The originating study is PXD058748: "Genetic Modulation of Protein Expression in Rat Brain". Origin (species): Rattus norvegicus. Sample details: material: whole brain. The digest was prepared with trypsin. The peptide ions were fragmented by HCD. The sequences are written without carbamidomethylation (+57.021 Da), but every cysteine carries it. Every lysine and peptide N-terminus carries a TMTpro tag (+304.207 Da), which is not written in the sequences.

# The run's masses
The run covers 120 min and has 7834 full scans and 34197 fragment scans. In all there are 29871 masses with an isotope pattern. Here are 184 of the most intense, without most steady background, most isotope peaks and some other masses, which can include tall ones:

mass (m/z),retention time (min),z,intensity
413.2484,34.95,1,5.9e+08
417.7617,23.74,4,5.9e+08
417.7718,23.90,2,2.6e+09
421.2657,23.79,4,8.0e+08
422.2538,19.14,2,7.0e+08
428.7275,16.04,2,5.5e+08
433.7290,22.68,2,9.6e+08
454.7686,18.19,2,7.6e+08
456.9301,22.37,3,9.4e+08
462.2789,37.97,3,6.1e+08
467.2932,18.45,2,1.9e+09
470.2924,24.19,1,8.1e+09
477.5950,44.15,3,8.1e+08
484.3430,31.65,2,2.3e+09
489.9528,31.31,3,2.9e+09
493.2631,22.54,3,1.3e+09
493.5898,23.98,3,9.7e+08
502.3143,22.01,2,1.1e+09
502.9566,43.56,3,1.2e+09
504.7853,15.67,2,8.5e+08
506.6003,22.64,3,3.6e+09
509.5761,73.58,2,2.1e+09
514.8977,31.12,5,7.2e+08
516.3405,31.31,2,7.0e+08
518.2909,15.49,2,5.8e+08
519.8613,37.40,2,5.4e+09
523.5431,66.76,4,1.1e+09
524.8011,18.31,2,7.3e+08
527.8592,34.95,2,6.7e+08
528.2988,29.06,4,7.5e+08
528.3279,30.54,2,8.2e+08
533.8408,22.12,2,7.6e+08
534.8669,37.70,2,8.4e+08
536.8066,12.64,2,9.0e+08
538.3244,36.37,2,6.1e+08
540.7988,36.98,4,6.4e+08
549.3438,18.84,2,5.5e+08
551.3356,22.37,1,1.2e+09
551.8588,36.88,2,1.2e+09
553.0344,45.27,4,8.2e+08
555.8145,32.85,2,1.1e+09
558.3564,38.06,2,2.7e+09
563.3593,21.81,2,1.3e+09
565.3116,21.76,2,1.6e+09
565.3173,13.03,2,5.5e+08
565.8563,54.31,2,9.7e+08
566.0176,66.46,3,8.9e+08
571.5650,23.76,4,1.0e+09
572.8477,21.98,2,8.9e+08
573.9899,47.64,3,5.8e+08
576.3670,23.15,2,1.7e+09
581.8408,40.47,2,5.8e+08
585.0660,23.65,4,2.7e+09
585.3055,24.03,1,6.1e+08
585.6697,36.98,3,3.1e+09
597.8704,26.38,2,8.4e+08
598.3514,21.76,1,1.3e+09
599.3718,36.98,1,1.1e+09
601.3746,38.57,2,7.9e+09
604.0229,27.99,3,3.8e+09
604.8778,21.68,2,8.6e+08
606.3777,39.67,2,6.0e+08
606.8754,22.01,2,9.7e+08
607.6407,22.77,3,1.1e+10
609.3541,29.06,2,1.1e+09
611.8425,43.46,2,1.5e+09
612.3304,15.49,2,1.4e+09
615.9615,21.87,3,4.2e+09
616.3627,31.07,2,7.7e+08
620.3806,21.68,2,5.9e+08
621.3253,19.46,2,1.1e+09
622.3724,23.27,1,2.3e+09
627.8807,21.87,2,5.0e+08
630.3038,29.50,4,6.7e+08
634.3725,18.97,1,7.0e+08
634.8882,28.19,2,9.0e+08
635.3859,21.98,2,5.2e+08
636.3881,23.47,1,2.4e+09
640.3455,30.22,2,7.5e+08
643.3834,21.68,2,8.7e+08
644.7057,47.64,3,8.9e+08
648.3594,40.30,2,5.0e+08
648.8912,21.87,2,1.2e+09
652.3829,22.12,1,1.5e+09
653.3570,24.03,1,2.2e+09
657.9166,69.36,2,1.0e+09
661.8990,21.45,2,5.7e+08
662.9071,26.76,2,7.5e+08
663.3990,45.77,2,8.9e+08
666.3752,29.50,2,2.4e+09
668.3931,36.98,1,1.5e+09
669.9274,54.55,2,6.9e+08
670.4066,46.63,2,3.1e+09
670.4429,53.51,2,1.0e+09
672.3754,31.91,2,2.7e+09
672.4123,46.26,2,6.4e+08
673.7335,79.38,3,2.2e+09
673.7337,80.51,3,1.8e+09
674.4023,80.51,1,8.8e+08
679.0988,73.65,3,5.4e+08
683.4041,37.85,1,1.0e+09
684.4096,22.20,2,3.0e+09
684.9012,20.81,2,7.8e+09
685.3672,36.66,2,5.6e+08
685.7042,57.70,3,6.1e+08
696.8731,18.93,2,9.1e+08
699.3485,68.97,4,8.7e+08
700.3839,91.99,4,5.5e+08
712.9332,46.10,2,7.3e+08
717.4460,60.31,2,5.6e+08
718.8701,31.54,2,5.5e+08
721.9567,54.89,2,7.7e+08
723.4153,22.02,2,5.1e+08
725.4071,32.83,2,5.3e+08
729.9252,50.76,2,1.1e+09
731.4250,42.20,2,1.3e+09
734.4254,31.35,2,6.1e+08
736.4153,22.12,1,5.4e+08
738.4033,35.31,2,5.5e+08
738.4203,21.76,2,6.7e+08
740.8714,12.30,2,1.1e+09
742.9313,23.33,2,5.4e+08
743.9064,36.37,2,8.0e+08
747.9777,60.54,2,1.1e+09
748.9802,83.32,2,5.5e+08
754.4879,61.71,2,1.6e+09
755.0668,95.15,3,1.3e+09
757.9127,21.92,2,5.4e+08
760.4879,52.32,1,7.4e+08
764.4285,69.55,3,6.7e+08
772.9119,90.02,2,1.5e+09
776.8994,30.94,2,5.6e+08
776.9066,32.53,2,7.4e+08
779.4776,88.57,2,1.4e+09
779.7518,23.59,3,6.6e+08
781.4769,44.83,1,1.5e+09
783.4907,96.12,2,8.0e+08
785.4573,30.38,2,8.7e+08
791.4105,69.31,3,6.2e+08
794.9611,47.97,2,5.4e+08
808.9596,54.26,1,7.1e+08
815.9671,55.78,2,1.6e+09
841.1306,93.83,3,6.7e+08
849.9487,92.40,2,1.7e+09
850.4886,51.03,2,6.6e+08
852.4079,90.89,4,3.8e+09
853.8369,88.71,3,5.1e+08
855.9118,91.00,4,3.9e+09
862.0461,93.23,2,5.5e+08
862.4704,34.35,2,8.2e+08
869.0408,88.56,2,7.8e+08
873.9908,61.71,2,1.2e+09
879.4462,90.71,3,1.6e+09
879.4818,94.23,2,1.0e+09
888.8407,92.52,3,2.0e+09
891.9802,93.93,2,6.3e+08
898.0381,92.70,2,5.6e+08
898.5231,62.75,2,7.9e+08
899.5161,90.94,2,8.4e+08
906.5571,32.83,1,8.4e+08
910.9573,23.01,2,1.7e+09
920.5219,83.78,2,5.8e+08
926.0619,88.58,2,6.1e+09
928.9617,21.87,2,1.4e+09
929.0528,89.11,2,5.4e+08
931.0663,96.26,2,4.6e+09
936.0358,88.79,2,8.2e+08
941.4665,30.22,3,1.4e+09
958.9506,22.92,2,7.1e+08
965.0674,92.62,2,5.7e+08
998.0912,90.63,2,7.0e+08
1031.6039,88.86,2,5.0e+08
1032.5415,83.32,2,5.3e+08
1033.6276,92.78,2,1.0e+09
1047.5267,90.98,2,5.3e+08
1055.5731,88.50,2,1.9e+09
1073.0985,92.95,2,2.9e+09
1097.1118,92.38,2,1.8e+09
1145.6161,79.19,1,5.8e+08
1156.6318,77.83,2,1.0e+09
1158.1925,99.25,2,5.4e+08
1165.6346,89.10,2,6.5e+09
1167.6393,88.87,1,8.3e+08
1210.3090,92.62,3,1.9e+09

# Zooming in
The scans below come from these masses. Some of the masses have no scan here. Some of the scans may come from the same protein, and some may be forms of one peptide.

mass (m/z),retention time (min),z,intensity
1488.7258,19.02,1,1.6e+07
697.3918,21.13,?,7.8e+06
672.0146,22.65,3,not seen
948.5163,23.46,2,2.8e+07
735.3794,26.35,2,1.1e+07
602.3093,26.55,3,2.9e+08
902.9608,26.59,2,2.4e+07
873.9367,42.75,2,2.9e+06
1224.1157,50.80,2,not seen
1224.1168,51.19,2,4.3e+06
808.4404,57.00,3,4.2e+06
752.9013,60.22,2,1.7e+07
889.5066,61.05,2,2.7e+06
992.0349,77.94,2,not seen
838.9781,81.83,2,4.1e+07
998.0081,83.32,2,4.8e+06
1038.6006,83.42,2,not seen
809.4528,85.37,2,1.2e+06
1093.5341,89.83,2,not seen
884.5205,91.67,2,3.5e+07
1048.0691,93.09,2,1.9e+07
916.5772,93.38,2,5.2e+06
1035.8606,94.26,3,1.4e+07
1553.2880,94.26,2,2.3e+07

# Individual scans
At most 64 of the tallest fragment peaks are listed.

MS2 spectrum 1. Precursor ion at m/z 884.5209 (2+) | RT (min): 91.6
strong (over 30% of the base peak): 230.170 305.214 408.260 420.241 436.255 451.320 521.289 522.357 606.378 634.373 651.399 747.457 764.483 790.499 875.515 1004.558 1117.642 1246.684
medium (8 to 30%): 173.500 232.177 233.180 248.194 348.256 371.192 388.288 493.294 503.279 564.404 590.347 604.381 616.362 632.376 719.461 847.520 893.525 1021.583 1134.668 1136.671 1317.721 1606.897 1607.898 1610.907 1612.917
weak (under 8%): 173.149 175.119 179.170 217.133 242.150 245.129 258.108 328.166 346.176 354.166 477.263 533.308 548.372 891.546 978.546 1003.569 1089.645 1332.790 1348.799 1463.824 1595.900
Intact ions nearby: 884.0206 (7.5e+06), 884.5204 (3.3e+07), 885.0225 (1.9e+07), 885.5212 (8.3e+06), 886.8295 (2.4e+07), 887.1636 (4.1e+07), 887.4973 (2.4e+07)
Proposed peptide: DTLLQELEAK
Probability correct: 99%
Ion assignments:
m/z 242.150: LQ internal
m/z 258.108: QE internal
m/z 305.214: tag ion
m/z 371.192: LQE internal
m/z 420.241: b1
m/z 451.320: y1
m/z 493.294: a2
m/z 503.279: b2-H2O
m/z 521.289: b2
m/z 522.357: y2
m/z 606.378: a3
m/z 616.362: b3-H2O
m/z 634.373: b3
m/z 651.399: y3
m/z 719.461: a4
m/z 747.457: b4
m/z 764.483: y4
m/z 847.520: a5
m/z 875.515: b5
m/z 893.525: y5
m/z 1003.569: y6-H2O
m/z 1004.558: b6
m/z 1021.583: y6
m/z 1089.645: a7
m/z 1117.642: b7
m/z 1134.668: y7
m/z 1246.684: b8
m/z 1317.721: b9
m/z 1348.799: y9

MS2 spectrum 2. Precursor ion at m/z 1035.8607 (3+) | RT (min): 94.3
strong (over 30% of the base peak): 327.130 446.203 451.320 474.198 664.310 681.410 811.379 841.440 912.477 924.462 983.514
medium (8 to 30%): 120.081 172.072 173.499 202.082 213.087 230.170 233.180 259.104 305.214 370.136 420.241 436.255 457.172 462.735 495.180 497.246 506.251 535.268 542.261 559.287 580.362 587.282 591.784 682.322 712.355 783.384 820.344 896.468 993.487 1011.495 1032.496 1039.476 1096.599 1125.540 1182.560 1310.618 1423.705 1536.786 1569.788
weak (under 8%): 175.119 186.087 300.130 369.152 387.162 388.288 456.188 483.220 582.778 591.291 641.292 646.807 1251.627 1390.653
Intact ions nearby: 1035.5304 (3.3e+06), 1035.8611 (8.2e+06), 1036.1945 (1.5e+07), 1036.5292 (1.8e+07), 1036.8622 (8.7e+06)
Proposed peptide: DDEFLSNGQLLPDNFIAACTEK
Probability correct: 99%
Ion assignments:
m/z 120.081: imm. F
m/z 172.072: NG internal
m/z 186.087: GQ internal
m/z 202.082: SN internal
m/z 213.087: PD internal
m/z 259.104: SNG internal
m/z 300.130: NGQ internal
m/z 305.214: tag ion
m/z 327.130: PDN internal
m/z 387.162: SNGQ internal
m/z 420.241: b1
m/z 451.320: y1
m/z 474.198: PDNF internal
m/z 535.268: b2
m/z 580.362: y2
m/z 587.282: PDNFI internal
m/z 664.310: b3
m/z 681.410: y3
m/z 783.384: a4
m/z 811.379: b4
m/z 841.440: y4
m/z 896.468: a5
m/z 912.477: y5
m/z 924.462: b5
m/z 983.514: y6
m/z 993.487: b6-H2O
m/z 1011.495: b6
m/z 1096.599: y7
m/z 1125.540: b7
m/z 1182.560: b8
m/z 1310.618: b9
m/z 1423.705: b10
m/z 1536.786: b11
m/z 1569.788: y11

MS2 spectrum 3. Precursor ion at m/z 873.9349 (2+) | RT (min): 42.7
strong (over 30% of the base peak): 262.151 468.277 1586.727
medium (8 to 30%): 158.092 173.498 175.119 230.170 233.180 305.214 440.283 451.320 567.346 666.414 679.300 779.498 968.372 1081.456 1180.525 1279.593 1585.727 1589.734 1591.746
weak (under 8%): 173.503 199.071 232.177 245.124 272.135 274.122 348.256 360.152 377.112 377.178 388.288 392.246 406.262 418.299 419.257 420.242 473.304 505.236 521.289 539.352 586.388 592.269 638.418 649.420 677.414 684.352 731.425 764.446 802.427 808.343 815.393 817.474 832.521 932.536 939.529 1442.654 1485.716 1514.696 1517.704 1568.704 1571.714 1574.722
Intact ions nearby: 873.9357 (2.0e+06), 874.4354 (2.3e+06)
Proposed peptide: YVVLCESSQDSR
Probability correct: 99%
Ion assignments:
m/z 158.092: y1-NH3
m/z 175.119: y1
m/z 245.124: y2-NH3
m/z 262.151: y2
m/z 274.122: LC internal
m/z 305.214: tag ion
m/z 360.152: y3-NH3
m/z 377.112: CES internal
m/z 377.178: y3
m/z 440.283: a1
m/z 468.277: b1
m/z 505.236: y4
m/z 539.352: a2
m/z 567.346: b2
m/z 592.269: y5
m/z 638.418: a3
m/z 666.414: b3
m/z 679.300: y6
m/z 779.498: b4
m/z 808.343: y7
m/z 939.529: b5
m/z 968.372: y8
m/z 1081.456: y9
m/z 1180.525: y10
m/z 1279.593: y11
m/z 1485.716: b10

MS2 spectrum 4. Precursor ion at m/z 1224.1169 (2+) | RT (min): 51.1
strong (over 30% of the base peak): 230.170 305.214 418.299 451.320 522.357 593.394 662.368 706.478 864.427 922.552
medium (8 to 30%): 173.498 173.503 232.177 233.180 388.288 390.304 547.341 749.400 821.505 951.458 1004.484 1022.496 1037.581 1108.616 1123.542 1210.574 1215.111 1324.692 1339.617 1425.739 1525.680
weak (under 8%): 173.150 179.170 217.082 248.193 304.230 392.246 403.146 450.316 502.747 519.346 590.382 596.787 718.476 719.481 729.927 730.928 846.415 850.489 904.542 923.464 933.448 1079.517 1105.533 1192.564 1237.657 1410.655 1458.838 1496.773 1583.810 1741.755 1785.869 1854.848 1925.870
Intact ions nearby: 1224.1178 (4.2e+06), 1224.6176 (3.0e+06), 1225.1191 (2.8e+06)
Proposed peptide: LEDSDSATSEADTDIAAK
Probability correct: 99%
Ion assignments:
m/z 217.082: SE internal
m/z 305.214: tag ion
m/z 390.304: a1
m/z 403.146: SEAD internal
m/z 418.299: b1
m/z 451.320: y1
m/z 519.346: a2
m/z 522.357: y2
m/z 547.341: b2
m/z 593.394: y3
m/z 662.368: b3
m/z 706.478: y4
m/z 749.400: b4
m/z 821.505: y5
m/z 846.415: b5-H2O
m/z 864.427: b5
m/z 904.542: y6-H2O
m/z 922.552: y6
m/z 923.464: a6
m/z 933.448: b6-H2O
m/z 951.458: b6
m/z 1004.484: b7-H2O
m/z 1022.496: b7
m/z 1037.581: y7
m/z 1105.533: b8-H2O
m/z 1108.616: y8
m/z 1123.542: b8
m/z 1192.564: b9-H2O
m/z 1210.574: b9
m/z 1215.111: precursor-H2O²⁺
m/z 1237.657: y9
m/z 1324.692: y10
m/z 1339.617: b10
m/z 1410.655: b11
m/z 1425.739: y11
m/z 1496.773: y12
m/z 1525.680: b12
m/z 1583.810: y13
m/z 1741.755: b14
m/z 1785.869: y15
m/z 1854.848: b15
m/z 1925.870: b16

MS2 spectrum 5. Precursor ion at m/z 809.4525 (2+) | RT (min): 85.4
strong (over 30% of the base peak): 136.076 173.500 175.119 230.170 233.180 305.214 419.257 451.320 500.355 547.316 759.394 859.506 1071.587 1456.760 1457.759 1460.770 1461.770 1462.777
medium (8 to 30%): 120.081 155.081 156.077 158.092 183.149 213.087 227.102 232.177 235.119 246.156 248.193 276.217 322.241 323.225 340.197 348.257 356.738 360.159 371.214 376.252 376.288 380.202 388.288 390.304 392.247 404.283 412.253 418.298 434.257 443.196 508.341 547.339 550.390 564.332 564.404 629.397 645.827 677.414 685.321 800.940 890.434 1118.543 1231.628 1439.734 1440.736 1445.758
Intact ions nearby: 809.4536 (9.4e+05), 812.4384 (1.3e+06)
Proposed peptide: NQPDMVELLVR
Probability correct: 99%
Ion assignments:
m/z 158.092: y1-NH3
m/z 175.119: y1
m/z 305.214: tag ion
m/z 360.159: MVE internal
m/z 419.257: b1
m/z 443.196: PDMV internal
m/z 500.355: y4
m/z 547.316: b2
m/z 629.397: y5
m/z 685.321: PDMVEL internal
m/z 759.394: b4
m/z 800.940: precursor-NH3²⁺
m/z 859.506: y7
m/z 890.434: b5
m/z 1071.587: y9
m/z 1118.543: b7
m/z 1231.628: b8

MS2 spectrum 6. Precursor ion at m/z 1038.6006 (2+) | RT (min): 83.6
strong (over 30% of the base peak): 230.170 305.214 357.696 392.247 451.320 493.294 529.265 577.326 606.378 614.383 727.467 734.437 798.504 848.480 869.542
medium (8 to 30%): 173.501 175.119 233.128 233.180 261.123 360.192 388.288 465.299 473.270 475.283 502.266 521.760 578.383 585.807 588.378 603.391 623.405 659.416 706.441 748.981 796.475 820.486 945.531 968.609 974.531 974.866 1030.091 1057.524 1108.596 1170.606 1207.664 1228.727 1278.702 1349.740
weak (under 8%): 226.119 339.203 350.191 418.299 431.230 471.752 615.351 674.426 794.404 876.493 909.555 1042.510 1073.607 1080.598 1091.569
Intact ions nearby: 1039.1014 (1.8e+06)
Proposed peptide: STIQNPYVAALYK
Probability correct: 99%
Ion assignments:
m/z 233.128: PY-CO internal
m/z 261.123: PY internal
m/z 305.214: tag ion
m/z 360.192: PYV internal
m/z 392.247: b1
m/z 431.230: PYVA internal
m/z 451.320: y1
m/z 465.299: a2
m/z 475.283: b2-H2O
m/z 493.294: b2
m/z 502.266: PYVAA internal
m/z 578.383: a3
m/z 606.378: b3
m/z 614.383: y2
m/z 615.351: PYVAAL internal
m/z 706.441: a4
m/z 727.467: y3
m/z 734.437: b4
m/z 798.504: y4
m/z 820.486: a5
m/z 848.480: b5
m/z 869.542: y5
m/z 945.531: b6
m/z 968.609: y6
m/z 1030.091: precursor-NH3²⁺
m/z 1080.598: a7
m/z 1091.569: b7-NH3
m/z 1108.596: b7
m/z 1207.664: b8
m/z 1228.727: y8
m/z 1278.702: b9
m/z 1349.740: b10

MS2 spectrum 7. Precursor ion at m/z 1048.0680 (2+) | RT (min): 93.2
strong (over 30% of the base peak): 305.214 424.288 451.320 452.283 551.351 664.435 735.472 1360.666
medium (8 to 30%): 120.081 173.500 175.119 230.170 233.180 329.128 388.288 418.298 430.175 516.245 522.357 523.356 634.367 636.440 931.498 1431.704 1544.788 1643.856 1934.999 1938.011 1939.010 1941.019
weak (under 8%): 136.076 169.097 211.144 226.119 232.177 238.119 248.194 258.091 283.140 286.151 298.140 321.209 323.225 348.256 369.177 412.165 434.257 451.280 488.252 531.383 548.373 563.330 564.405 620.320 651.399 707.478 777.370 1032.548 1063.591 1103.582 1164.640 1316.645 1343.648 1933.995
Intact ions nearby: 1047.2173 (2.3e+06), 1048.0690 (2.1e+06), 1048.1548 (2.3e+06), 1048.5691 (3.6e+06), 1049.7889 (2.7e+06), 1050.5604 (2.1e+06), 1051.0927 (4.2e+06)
Proposed peptide: FVLAPCATPAEAFIQR
Probability correct: 99%
Ion assignments:
m/z 120.081: imm. F
m/z 169.097: AP internal
m/z 175.119: y1
m/z 258.091: PC internal
m/z 286.151: y2-NH3
m/z 298.140: PAE internal
m/z 305.214: tag ion
m/z 329.128: APC internal
m/z 369.177: PAEA internal
m/z 424.288: a1
m/z 430.175: PCAT internal
m/z 452.283: b1
m/z 516.245: PAEAF internal
m/z 523.356: a2
m/z 551.351: b2
m/z 563.330: y4
m/z 634.367: y5
m/z 636.440: a3
m/z 664.435: b3
m/z 707.478: a4
m/z 735.472: b4
m/z 931.498: y8
m/z 1032.548: y9
m/z 1063.591: b7
m/z 1103.582: y10
m/z 1164.640: b8
m/z 1343.648: y12-NH3
m/z 1360.666: y12
m/z 1431.704: y13
m/z 1544.788: y14
m/z 1643.856: y15

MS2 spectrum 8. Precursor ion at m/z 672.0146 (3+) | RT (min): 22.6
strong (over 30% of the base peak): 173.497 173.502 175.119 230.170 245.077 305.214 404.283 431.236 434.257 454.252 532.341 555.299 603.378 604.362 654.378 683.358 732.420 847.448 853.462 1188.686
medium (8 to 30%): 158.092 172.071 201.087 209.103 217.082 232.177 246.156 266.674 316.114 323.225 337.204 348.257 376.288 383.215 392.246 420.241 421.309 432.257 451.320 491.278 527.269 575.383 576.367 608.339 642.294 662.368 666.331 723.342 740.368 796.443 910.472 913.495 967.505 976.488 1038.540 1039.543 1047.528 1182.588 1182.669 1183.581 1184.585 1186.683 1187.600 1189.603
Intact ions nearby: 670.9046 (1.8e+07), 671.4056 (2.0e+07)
Proposed peptide: VQAEDEANGLQTAHAR
Probability correct: 99%
Ion assignments:
m/z 158.092: y1-NH3
m/z 172.071: NG internal
m/z 175.119: y1
m/z 201.087: AE internal
m/z 209.103: AH internal
m/z 217.082: ED-CO internal
m/z 245.077: ED internal
m/z 246.156: y2
m/z 305.214: tag ion
m/z 316.114: AED internal
m/z 376.288: a1
m/z 383.215: y3
m/z 404.283: b1
m/z 454.252: y4
m/z 532.341: b2
m/z 555.299: y5
m/z 575.383: a3
m/z 603.378: b3
m/z 683.358: y6
m/z 732.420: b4
m/z 796.443: y7
m/z 847.448: b5
m/z 853.462: y8
m/z 967.505: y9
m/z 976.488: b6
m/z 1038.540: y10
m/z 1047.528: b7

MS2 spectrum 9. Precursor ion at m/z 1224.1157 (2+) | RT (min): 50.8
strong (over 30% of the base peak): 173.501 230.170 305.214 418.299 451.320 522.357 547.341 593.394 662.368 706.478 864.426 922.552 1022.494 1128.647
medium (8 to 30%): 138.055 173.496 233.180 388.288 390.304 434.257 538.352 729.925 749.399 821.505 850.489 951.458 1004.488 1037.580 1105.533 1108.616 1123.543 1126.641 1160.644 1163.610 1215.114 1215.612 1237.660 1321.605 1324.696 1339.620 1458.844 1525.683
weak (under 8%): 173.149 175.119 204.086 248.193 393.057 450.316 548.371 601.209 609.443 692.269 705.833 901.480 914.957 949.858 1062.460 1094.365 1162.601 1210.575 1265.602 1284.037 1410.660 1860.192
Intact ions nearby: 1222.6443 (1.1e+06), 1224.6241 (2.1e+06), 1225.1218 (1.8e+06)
The same precursor as scan 4 and at about the same time. The peaks in common include scan 4's y3, y4, y5, y6, y7, y8, y9 and y10.
Proposed peptide: LEDSDSATSEADTDIAAK
Probability correct: 99%
Ion assignments:
m/z 305.214: tag ion
m/z 390.304: a1
m/z 418.299: b1
m/z 451.320: y1
m/z 522.357: y2
m/z 547.341: b2
m/z 593.394: y3
m/z 662.368: b3
m/z 706.478: y4
m/z 749.399: b4
m/z 821.505: y5
m/z 864.426: b5
m/z 922.552: y6
m/z 951.458: b6
m/z 1004.488: b7-H2O
m/z 1022.494: b7
m/z 1037.580: y7
m/z 1105.533: b8-H2O
m/z 1108.616: y8
m/z 1123.543: b8
m/z 1210.575: b9
m/z 1215.114: precursor-H2O²⁺
m/z 1215.612: precursor-NH3²⁺
m/z 1237.660: y9
m/z 1321.605: b10-H2O
m/z 1324.696: y10
m/z 1339.620: b10
m/z 1410.660: b11
m/z 1525.683: b12

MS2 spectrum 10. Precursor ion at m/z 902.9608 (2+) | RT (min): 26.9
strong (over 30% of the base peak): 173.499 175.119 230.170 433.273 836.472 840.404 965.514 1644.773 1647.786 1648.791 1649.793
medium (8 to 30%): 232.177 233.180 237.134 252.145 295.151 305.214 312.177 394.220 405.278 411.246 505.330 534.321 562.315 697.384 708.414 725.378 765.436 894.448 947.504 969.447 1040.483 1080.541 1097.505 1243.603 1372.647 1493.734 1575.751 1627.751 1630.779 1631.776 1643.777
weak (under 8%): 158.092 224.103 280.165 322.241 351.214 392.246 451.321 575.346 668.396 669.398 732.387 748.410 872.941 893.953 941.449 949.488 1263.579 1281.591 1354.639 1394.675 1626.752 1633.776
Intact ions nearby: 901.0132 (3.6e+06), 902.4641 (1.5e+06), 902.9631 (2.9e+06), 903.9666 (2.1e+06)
Proposed peptide: QEYDEAGPSIVHR
Probability correct: 99%
Ion assignments:
m/z 158.092: y1-NH3
m/z 175.119: y1
m/z 237.134: VH internal
m/z 295.151: y2-NH3
m/z 305.214: tag ion
m/z 312.177: y2
m/z 394.220: y3-NH3
m/z 405.278: a1
m/z 411.246: y3
m/z 433.273: b1
m/z 534.321: a2
m/z 562.315: b2
m/z 697.384: a3
m/z 708.414: y6
m/z 725.378: b3
m/z 748.410: y7-NH3
m/z 765.436: y7
m/z 836.472: y8
m/z 840.404: b4
m/z 893.953: precursor-H2O²⁺
m/z 894.448: precursor-NH3²⁺
m/z 941.449: a5
m/z 947.504: y9-H2O
m/z 965.514: y9
m/z 969.447: b5
m/z 1040.483: b6
m/z 1080.541: y10
m/z 1097.505: b7
m/z 1243.603: y11
m/z 1263.579: b9-H2O
m/z 1281.591: b9
m/z 1354.639: y12-H2O
m/z 1372.647: y12
m/z 1394.675: b10
m/z 1493.734: b11

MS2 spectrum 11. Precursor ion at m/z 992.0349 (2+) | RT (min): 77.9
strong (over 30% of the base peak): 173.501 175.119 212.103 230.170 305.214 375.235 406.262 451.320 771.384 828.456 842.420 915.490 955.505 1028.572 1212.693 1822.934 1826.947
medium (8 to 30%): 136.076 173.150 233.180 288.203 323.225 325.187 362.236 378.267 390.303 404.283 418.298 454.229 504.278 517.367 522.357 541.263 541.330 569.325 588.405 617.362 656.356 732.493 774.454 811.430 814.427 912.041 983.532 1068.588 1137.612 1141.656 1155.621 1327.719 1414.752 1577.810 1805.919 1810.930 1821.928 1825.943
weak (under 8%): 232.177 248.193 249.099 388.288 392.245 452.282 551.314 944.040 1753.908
Proposed peptide: TYSDAIISPNLESIR
Probability correct: 99%
Ion assignments:
m/z 136.076: imm. Y
m/z 175.119: y1
m/z 212.103: PN internal
m/z 288.203: y2
m/z 305.214: tag ion
m/z 325.187: PNL internal
m/z 375.235: y3
m/z 378.267: a1
m/z 406.262: b1
m/z 454.229: PNLE internal
m/z 504.278: y4
m/z 541.263: PNLES internal
m/z 541.330: a2
m/z 551.314: b2-H2O
m/z 569.325: b2
m/z 617.362: y5
m/z 656.356: b3
m/z 771.384: b4
m/z 811.430: y7-NH3
m/z 814.427: a5
m/z 828.456: y7
m/z 842.420: b5
m/z 915.490: y8
m/z 955.505: b6
m/z 983.532: precursor-NH3²⁺
m/z 1028.572: y9
m/z 1068.588: b7
m/z 1137.612: b8-H2O
m/z 1141.656: y10
m/z 1155.621: b8
m/z 1212.693: y11
m/z 1327.719: y12
m/z 1414.752: y13
m/z 1577.810: y14

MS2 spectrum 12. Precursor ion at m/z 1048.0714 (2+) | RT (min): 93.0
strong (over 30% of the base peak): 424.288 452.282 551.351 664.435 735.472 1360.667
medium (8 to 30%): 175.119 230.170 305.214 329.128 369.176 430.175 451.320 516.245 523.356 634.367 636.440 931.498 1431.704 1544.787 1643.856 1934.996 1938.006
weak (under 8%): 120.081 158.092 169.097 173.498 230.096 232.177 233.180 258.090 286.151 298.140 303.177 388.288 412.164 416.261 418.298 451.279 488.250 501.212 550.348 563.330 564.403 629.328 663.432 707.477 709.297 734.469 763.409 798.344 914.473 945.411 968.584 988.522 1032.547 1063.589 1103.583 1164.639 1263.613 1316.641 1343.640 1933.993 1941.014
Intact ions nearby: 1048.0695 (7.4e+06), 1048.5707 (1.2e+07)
The same precursor as scan 7 and at about the same time. Recurring here: that scan's y5, y8, y9, y10, y12, y13, y14 and y15.
Proposed peptide: FVLAPCATPAEAFIQR
Probability correct: 99%
Ion assignments:
m/z 120.081: imm. F
m/z 158.092: y1-NH3
m/z 169.097: AP internal
m/z 175.119: y1
m/z 230.096: PC-CO internal
m/z 258.090: PC internal
m/z 286.151: y2-NH3
m/z 298.140: PAE internal
m/z 303.177: y2
m/z 305.214: tag ion
m/z 329.128: APC internal
m/z 369.176: PAEA internal
m/z 416.261: y3
m/z 424.288: a1
m/z 430.175: PCAT internal
m/z 452.282: b1
m/z 516.245: PAEAF internal
m/z 523.356: a2
m/z 551.351: b2
m/z 563.330: y4
m/z 629.328: PAEAFI internal
m/z 634.367: y5
m/z 636.440: a3
m/z 664.435: b3
m/z 707.477: a4
m/z 735.472: b4
m/z 763.409: y6
m/z 914.473: y8-NH3
m/z 931.498: y8
m/z 1032.547: y9
m/z 1063.589: b7
m/z 1103.583: y10
m/z 1164.639: b8
m/z 1263.613: y11
m/z 1343.640: y12-NH3
m/z 1360.667: y12
m/z 1431.704: y13
m/z 1544.787: y14
m/z 1643.856: y15

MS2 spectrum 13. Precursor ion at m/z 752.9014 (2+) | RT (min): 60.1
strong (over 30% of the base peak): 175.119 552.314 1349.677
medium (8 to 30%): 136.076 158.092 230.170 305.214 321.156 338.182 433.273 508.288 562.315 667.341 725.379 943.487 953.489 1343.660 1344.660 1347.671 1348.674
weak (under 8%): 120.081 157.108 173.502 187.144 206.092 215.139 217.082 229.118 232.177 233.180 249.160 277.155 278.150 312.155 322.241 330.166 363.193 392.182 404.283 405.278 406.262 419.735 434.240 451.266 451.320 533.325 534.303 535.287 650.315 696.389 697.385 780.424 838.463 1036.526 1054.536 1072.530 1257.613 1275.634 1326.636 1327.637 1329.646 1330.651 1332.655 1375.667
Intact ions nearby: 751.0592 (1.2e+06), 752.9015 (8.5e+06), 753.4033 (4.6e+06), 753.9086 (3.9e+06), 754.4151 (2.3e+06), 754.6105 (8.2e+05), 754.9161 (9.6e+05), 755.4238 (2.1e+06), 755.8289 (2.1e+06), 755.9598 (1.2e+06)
Proposed peptide: QEYLDTLYR
Probability correct: 99%
Ion assignments:
m/z 136.076: imm. Y
m/z 157.108: y1-H2O
m/z 158.092: y1-NH3
m/z 175.119: y1
m/z 187.144: TL-CO internal
m/z 215.139: TL internal
m/z 217.082: DT internal
m/z 229.118: LD internal
m/z 249.160: YL-CO internal
m/z 277.155: YL internal
m/z 305.214: tag ion
m/z 312.155: LDT-H2O internal
m/z 321.156: y2-NH3
m/z 330.166: LDT internal
m/z 338.182: y2
m/z 392.182: YLD internal
m/z 405.278: a1
m/z 433.273: b1
m/z 434.240: y3-NH3
m/z 451.266: y3
m/z 534.303: y4-H2O
m/z 535.287: y4-NH3
m/z 552.314: y4
m/z 562.315: b2
m/z 650.315: y5-NH3
m/z 667.341: y5
m/z 697.385: a3
m/z 725.379: b3
m/z 780.424: y6
m/z 838.463: b4
m/z 943.487: y7
m/z 953.489: b5
m/z 1036.526: b6-H2O
m/z 1054.536: b6
m/z 1072.530: y8

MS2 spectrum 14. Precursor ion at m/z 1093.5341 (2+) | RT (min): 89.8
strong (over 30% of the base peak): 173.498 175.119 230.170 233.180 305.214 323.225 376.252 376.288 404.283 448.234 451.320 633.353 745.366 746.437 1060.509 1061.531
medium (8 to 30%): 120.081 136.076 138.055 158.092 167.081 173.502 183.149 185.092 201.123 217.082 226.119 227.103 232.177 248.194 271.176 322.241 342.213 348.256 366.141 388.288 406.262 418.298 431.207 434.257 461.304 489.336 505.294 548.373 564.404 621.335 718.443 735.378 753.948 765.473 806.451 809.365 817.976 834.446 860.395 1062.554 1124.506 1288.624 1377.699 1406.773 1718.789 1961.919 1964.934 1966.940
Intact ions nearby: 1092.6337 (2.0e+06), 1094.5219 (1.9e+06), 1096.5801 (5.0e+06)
Proposed peptide: VGCNVLDTVDM(+15.99)VDCLR
Probability correct: 99%
Ion assignments:
m/z 158.092: y1-NH3
m/z 175.119: y1
m/z 271.176: y2-NH3
m/z 305.214: tag ion
m/z 376.288: a1
m/z 404.283: b1
m/z 431.207: y3-NH3
m/z 448.234: y3
m/z 461.304: b2
m/z 621.335: b3
m/z 735.378: b4
m/z 745.366: y6-CH4SO
m/z 806.451: a5
m/z 809.365: y6
m/z 834.446: b5
m/z 860.395: y7-CH4SO
m/z 1060.509: y9-CH4SO
m/z 1061.531: precursor-CH4SO²⁺
m/z 1062.554: b7
m/z 1124.506: y9
m/z 1288.624: y11-CH4SO
m/z 1377.699: b10
m/z 1718.789: y15-CH4SO

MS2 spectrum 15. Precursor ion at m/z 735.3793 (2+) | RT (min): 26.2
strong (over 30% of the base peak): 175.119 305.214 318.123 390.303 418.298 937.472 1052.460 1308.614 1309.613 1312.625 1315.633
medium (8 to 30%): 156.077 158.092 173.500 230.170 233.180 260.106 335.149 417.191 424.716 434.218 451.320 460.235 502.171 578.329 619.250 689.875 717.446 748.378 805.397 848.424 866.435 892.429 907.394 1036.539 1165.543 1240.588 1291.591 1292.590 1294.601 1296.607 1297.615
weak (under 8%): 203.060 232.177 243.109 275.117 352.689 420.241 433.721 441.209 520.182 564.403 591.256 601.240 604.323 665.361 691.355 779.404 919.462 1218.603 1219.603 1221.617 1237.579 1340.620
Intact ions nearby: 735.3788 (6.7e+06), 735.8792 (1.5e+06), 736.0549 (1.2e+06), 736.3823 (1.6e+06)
Proposed peptide: ICSGGSAVVCR
Probability correct: 99%
Ion assignments:
m/z 158.092: y1-NH3
m/z 175.119: y1
m/z 305.214: tag ion
m/z 318.123: y2-NH3
m/z 335.149: y2
m/z 390.303: a1
m/z 417.191: y3-NH3
m/z 418.298: b1
m/z 434.218: y3
m/z 578.329: b2
m/z 604.323: y5
m/z 665.361: b3
m/z 691.355: y6
m/z 748.378: y7
m/z 779.404: b5
m/z 805.397: y8
m/z 848.424: b6-H2O
m/z 866.435: b6
m/z 892.429: y9
m/z 919.462: b7-H2O
m/z 937.472: b7
m/z 1036.539: b8
m/z 1052.460: y10

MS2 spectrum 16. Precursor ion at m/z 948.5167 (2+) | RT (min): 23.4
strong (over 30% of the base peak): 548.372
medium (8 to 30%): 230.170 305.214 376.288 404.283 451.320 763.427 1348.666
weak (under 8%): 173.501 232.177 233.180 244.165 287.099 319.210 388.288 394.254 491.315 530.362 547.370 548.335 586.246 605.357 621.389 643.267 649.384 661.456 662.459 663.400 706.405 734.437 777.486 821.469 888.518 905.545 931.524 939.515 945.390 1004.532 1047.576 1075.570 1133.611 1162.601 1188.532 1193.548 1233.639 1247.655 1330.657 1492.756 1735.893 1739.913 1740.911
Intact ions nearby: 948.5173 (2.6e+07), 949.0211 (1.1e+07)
Proposed peptide: VSGTGGPSGASADPK
Probability correct: 99%
Ion assignments:
m/z 305.214: tag ion
m/z 376.288: a1
m/z 404.283: b1
m/z 451.320: y1
m/z 491.315: b2
m/z 530.362: y2-H2O
m/z 548.335: b3
m/z 548.372: y2
m/z 621.389: a4
m/z 649.384: b4
m/z 663.400: y3
m/z 706.405: b5
m/z 734.437: y4
m/z 763.427: b6
m/z 821.469: y5
m/z 931.524: y7-H2O
m/z 939.515: precursor-H2O²⁺
m/z 1004.532: b9
m/z 1047.576: a10
m/z 1075.570: b10
m/z 1133.611: y9
m/z 1162.601: b11
m/z 1233.639: b12
m/z 1247.655: y11
m/z 1330.657: b13-H2O
m/z 1348.666: b13
m/z 1492.756: y14

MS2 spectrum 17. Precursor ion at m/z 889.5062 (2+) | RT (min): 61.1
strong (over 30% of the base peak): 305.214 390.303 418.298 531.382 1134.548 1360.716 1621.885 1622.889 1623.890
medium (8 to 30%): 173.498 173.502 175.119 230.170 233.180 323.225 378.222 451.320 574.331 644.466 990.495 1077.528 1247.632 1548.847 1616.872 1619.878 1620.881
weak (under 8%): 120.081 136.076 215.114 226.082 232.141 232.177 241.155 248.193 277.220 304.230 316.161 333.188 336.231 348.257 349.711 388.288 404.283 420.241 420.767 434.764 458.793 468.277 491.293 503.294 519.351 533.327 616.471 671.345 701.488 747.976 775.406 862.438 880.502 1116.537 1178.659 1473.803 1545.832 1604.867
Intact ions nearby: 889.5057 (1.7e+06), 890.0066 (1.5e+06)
Proposed peptide: ILLGSGASSNAGLTGR
Probability correct: 99%
Ion assignments:
m/z 175.119: y1
m/z 215.114: y2-NH3
m/z 232.141: y2
m/z 305.214: tag ion
m/z 316.161: y3-NH3
m/z 333.188: y3
m/z 390.303: a1
m/z 418.298: b1
m/z 503.294: y5
m/z 531.382: b2
m/z 574.331: y6
m/z 616.471: a3
m/z 644.466: b3
m/z 671.345: y7-NH3
m/z 701.488: b4
m/z 775.406: y8
m/z 862.438: y9
m/z 880.502: precursor-H2O²⁺
m/z 990.495: y11
m/z 1077.528: y12
m/z 1116.537: y13-H2O
m/z 1134.548: y13
m/z 1247.632: y14
m/z 1360.716: y15

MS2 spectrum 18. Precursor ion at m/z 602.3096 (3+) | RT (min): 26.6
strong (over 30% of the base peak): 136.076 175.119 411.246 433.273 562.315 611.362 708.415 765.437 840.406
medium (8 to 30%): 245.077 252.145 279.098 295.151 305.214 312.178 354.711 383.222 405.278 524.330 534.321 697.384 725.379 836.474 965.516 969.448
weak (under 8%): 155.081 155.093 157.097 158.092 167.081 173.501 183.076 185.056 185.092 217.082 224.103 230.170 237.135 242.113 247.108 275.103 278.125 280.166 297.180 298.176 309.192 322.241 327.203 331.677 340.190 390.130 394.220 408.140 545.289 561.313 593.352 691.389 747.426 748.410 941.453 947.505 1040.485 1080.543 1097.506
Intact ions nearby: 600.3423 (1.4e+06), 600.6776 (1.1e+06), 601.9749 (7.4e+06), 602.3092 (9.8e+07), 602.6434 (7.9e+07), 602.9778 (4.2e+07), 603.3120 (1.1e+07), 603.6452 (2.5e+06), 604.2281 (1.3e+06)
The same neutral mass as scan 10, at another charge and at about the same time. Shared peaks include that scan's y1, y2, y3, y6, y7, y8, y9 and y10.
Proposed peptide: QEYDEAGPSIVHR
Probability correct: 99%
Ion assignments:
m/z 136.076: imm. Y
m/z 155.081: GP internal
m/z 157.097: PS-CO internal
m/z 158.092: y1-NH3
m/z 167.081: PS-H2O internal
m/z 175.119: y1
m/z 185.092: PS internal
m/z 217.082: DE-CO internal
m/z 224.103: GPS-H2O internal
m/z 237.135: VH internal
m/z 242.113: GPS internal
m/z 245.077: DE internal
m/z 279.098: YD internal
m/z 280.166: PSI-H2O internal
m/z 295.151: y2-NH3
m/z 297.180: y5-H2O²⁺
m/z 298.176: PSI internal
m/z 305.214: tag ion
m/z 312.178: y2
m/z 354.711: y6²⁺
m/z 383.222: y7²⁺
m/z 390.130: EYD-H2O internal
m/z 394.220: y3-NH3
m/z 405.278: a1
m/z 408.140: EYD internal
m/z 411.246: y3
m/z 433.273: b1
m/z 524.330: y4
m/z 534.321: a2
m/z 545.289: b2-NH3
m/z 562.315: b2
m/z 593.352: y5-H2O
m/z 611.362: y5
m/z 691.389: y6-NH3
m/z 697.384: a3
m/z 708.415: y6
m/z 725.379: b3
m/z 747.426: y7-H2O
m/z 748.410: y7-NH3
m/z 765.437: y7
m/z 836.474: y8
m/z 840.406: b4
m/z 941.453: a5
m/z 947.505: y9-H2O
m/z 965.516: y9
m/z 969.448: b5
m/z 1040.485: b6
m/z 1080.543: y10
m/z 1097.506: b7

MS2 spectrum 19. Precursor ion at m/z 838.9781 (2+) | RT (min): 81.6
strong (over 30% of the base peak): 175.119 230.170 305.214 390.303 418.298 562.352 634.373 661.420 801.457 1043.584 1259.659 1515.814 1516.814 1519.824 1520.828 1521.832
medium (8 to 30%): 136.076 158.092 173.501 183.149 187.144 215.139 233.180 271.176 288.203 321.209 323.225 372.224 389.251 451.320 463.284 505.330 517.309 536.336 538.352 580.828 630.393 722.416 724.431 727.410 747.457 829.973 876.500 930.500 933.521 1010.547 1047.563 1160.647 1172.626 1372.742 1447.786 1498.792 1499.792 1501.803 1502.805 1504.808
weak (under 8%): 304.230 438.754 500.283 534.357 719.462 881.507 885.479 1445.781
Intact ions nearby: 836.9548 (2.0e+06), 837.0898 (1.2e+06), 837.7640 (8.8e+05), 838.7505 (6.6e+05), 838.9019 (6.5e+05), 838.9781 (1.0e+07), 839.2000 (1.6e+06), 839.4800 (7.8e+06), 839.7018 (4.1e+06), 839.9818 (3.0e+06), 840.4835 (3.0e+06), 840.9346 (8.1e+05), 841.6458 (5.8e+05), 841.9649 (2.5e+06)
Proposed peptide: ISELEGNLQTLR
Probability correct: 99%
Ion assignments:
m/z 158.092: y1-NH3
m/z 175.119: y1
m/z 187.144: TL-CO internal
m/z 215.139: TL internal
m/z 271.176: y2-NH3
m/z 288.203: y2
m/z 305.214: tag ion
m/z 372.224: y3-NH3
m/z 389.251: y3
m/z 390.303: a1
m/z 418.298: b1
m/z 500.283: y4-NH3
m/z 505.330: b2
m/z 517.309: y4
m/z 630.393: y5
m/z 634.373: b3
m/z 719.462: a4
m/z 727.410: y6-NH3
m/z 747.457: b4
m/z 801.457: y7
m/z 829.973: precursor-H2O²⁺
m/z 876.500: b5
m/z 930.500: y8
m/z 933.521: b6
m/z 1043.584: y9
m/z 1047.563: b7
m/z 1160.647: b8
m/z 1172.626: y10
m/z 1259.659: y11

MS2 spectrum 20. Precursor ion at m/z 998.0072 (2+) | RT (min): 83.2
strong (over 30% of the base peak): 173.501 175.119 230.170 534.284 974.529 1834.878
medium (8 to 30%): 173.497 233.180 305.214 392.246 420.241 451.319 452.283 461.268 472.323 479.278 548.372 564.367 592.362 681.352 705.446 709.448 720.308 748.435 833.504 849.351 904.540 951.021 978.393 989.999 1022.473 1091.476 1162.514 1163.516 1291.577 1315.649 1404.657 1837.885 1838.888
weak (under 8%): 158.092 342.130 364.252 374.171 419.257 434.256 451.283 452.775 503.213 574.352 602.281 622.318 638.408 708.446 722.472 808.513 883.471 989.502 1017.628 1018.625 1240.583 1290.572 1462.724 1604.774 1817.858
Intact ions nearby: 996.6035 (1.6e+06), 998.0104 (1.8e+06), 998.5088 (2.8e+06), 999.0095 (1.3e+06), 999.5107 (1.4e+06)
Proposed peptide: SSLLQAIEECQQER
Probability correct: 99%
Ion assignments:
m/z 158.092: y1-NH3
m/z 175.119: y1
m/z 305.214: tag ion
m/z 364.252: a1
m/z 392.246: b1
m/z 451.283: a2
m/z 461.268: b2-H2O
m/z 479.278: b2
m/z 564.367: a3
m/z 574.352: b3-H2O
m/z 592.362: b3
m/z 705.446: b4
m/z 720.308: y5
m/z 833.504: b5
m/z 849.351: y6
m/z 904.540: b6
m/z 978.393: y7
m/z 989.502: precursor-NH3²⁺
m/z 989.999: precursor-NH3²⁺ 13C
m/z 1017.628: b7
m/z 1091.476: y8
m/z 1162.514: y9
m/z 1290.572: y10
Further peaks fit a co-eluting peptide: NDFPEDPEFEVVVR (2+), giving y4 472.323, b2 534.284, b3 681.352, y6 748.435, y8 974.529, b6 1022.473, y11 1315.649, y12 1462.724

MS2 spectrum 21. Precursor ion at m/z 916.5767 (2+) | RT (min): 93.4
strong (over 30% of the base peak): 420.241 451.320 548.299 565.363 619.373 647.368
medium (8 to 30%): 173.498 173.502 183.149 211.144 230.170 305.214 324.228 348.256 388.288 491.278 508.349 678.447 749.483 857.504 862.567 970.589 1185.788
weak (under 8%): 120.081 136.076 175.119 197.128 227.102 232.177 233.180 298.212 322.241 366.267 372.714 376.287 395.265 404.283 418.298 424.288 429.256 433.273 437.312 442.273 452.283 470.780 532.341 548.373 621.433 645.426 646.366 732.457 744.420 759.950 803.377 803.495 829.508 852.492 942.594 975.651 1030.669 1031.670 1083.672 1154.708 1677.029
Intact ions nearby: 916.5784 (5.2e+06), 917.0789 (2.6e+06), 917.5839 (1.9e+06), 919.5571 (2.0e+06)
Proposed peptide: DAGVPIILAINK
Probability correct: 99%
Ion assignments:
m/z 183.149: PI-CO internal
m/z 197.128: VP internal
m/z 211.144: PI internal
m/z 298.212: ILA internal
m/z 305.214: tag ion
m/z 324.228: PII internal
m/z 420.241: b1
m/z 437.312: PIIL internal
m/z 451.320: y1
m/z 491.278: b2
m/z 508.349: PIILA internal
m/z 548.299: b3
m/z 565.363: y2
m/z 619.373: a4
m/z 621.433: PIILAI internal
m/z 647.368: b4
m/z 678.447: y3
m/z 732.457: y4-NH3
m/z 744.420: b5
m/z 749.483: y4
m/z 829.508: a6
m/z 857.504: b6
m/z 862.567: y5
m/z 942.594: a7
m/z 970.589: b7
m/z 975.651: y6
m/z 1083.672: b8
m/z 1154.708: b9
m/z 1185.788: y8

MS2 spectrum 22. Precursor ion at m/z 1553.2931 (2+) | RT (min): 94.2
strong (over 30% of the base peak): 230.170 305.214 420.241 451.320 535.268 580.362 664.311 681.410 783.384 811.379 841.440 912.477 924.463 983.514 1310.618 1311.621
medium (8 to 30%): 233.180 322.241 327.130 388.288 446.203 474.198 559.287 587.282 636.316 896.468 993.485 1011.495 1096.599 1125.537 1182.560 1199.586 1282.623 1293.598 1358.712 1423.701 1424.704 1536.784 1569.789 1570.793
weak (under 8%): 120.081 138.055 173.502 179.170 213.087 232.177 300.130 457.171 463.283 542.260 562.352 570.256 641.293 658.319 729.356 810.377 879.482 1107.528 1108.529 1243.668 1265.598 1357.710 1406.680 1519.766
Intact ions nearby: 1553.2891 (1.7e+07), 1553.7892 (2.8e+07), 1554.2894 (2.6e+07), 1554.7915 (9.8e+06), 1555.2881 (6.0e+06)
Same neutral mass as scan 2, in a different charge state and at about the same time. Recurring here: scan 2's y1, y2, y3, y4, y5, y6, y7 and y11.
Proposed peptide: DDEFLSNGQLLPDNFIAACTEK
Probability correct: 99%
Ion assignments:
m/z 120.081: imm. F
m/z 213.087: PD internal
m/z 300.130: NGQ internal
m/z 305.214: tag ion
m/z 327.130: PDN internal
m/z 420.241: b1
m/z 451.320: y1
m/z 474.198: PDNF internal
m/z 535.268: b2
m/z 562.352: y2-H2O
m/z 580.362: y2
m/z 587.282: PDNFI internal
m/z 636.316: a3
m/z 658.319: PDNFIA internal
m/z 664.311: b3
m/z 681.410: y3
m/z 783.384: a4
m/z 811.379: b4
m/z 841.440: y4
m/z 896.468: a5
m/z 912.477: y5
m/z 924.463: b5
m/z 983.514: y6
m/z 993.485: b6-H2O
m/z 1011.495: b6
m/z 1096.599: y7
m/z 1107.528: b7-H2O
m/z 1108.529: b7-H2O 13C
m/z 1125.537: b7
m/z 1182.560: b8
m/z 1243.668: y8
m/z 1282.623: a9
m/z 1293.598: b9-NH3
m/z 1310.618: b9
m/z 1311.621: b9 13C
m/z 1357.710: y9
m/z 1358.712: y9 13C
m/z 1406.680: b10-NH3
m/z 1423.701: b10
m/z 1424.704: b10 13C
m/z 1519.766: b11-NH3
m/z 1536.784: b11
m/z 1569.789: y11
m/z 1570.793: y11 13C

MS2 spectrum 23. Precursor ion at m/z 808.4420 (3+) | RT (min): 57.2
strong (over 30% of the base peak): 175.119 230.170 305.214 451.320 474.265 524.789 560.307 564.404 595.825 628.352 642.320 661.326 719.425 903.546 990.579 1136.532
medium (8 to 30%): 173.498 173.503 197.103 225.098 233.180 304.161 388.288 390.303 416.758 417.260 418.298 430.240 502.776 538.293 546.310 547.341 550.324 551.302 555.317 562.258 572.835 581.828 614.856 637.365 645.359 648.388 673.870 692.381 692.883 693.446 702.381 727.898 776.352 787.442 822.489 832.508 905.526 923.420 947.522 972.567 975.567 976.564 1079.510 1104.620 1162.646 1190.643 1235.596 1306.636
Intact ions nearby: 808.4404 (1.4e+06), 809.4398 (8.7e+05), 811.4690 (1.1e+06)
Proposed peptide: LETAIASHQQAM(+15.99)EELK
Probability correct: 99%
Ion assignments:
m/z 305.214: tag ion
m/z 390.303: a1
m/z 418.298: b1
m/z 451.320: y1
m/z 547.341: b2
m/z 555.317: b8-H2O²⁺
m/z 564.404: y2
m/z 628.352: b9²⁺
m/z 648.388: b3
m/z 692.381: b10²⁺
m/z 692.883: b10²⁺ 13C
m/z 693.446: y3
m/z 719.425: b4
m/z 727.898: b11²⁺
m/z 822.489: y4
m/z 832.508: b5
m/z 903.546: b6
m/z 905.526: y5-CH4SO
m/z 972.567: b7-H2O
m/z 976.564: y6-CH4SO
m/z 990.579: b7
m/z 1104.620: y7-CH4SO

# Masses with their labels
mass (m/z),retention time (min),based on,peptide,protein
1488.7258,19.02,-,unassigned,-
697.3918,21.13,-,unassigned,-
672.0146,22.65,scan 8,VQAEDEANGLQTAHAR,Clip1
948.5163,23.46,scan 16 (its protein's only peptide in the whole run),VSGTGGPSGASADPK,Clstn3 (rests on one peptide)
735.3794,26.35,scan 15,ICSGGSAVVCR,Psap
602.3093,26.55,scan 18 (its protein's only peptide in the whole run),QEYDEAGPSIVHR,Acta1 (or a close relative) (rests on one peptide)
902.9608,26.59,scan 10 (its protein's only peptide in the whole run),QEYDEAGPSIVHR,Acta1 (or a close relative) (rests on one peptide)
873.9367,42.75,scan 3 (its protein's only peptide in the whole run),YVVLCESSQDSR,Tbc1d15 (rests on one peptide)
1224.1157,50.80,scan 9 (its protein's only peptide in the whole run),LEDSDSATSEADTDIAAK,Cep41 (rests on one peptide)
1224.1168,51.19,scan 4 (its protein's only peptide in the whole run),LEDSDSATSEADTDIAAK,Cep41 (rests on one peptide)
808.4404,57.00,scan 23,LETAIASHQQAM(+15.99)EELK,Clip1
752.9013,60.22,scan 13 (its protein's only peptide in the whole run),QEYLDTLYR,Eif3e (rests on one peptide)
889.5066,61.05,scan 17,ILLGSGASSNAGLTGR,Trim46
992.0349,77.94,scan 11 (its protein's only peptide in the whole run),TYSDAIISPNLESIR,Dyslexia-associated protein KIAA0319 homolog (P0CI71) (rests on one peptide)
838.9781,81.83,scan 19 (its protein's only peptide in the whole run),ISELEGNLQTLR,Ppp1r9b (rests on one peptide)
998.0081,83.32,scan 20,SSLLQAIEECQQER,Trim46
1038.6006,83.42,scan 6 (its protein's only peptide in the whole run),STIQNPYVAALYK,Plpp3 (rests on one peptide)
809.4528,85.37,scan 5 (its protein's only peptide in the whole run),NQPDMVELLVR,Asb6 (rests on one peptide)
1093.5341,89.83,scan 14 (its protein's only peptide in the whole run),VGCNVLDTVDM(+15.99)VDCLR,Nlgn3 (rests on one peptide)
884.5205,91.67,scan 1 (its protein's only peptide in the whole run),DTLLQELEAK,Gcc2 (rests on one peptide)
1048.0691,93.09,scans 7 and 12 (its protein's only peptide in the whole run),FVLAPCATPAEAFIQR,Ndufaf7 (rests on one peptide)
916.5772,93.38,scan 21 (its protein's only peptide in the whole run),DAGVPIILAINK,Mtif2 (rests on one peptide)
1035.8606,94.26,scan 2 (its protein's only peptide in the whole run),DDEFLSNGQLLPDNFIAACTEK,Esd (rests on one peptide)
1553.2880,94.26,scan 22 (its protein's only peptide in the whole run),DDEFLSNGQLLPDNFIAACTEK,Esd (rests on one peptide)

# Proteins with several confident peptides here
- Scans 8 and 23: 2 peptides of CAP-Gly domain-containing linker protein 1 (Clip1, Q9JK25). These scans cover residues 128-143 and 615-630 of its 1320 residues.
- Scans 17 and 20: 2 peptides of Tripartite motif-containing protein 46 (Trim46, A0A0G2JXN2). These scans cover residues 329-342 and 661-676 of its 759 residues.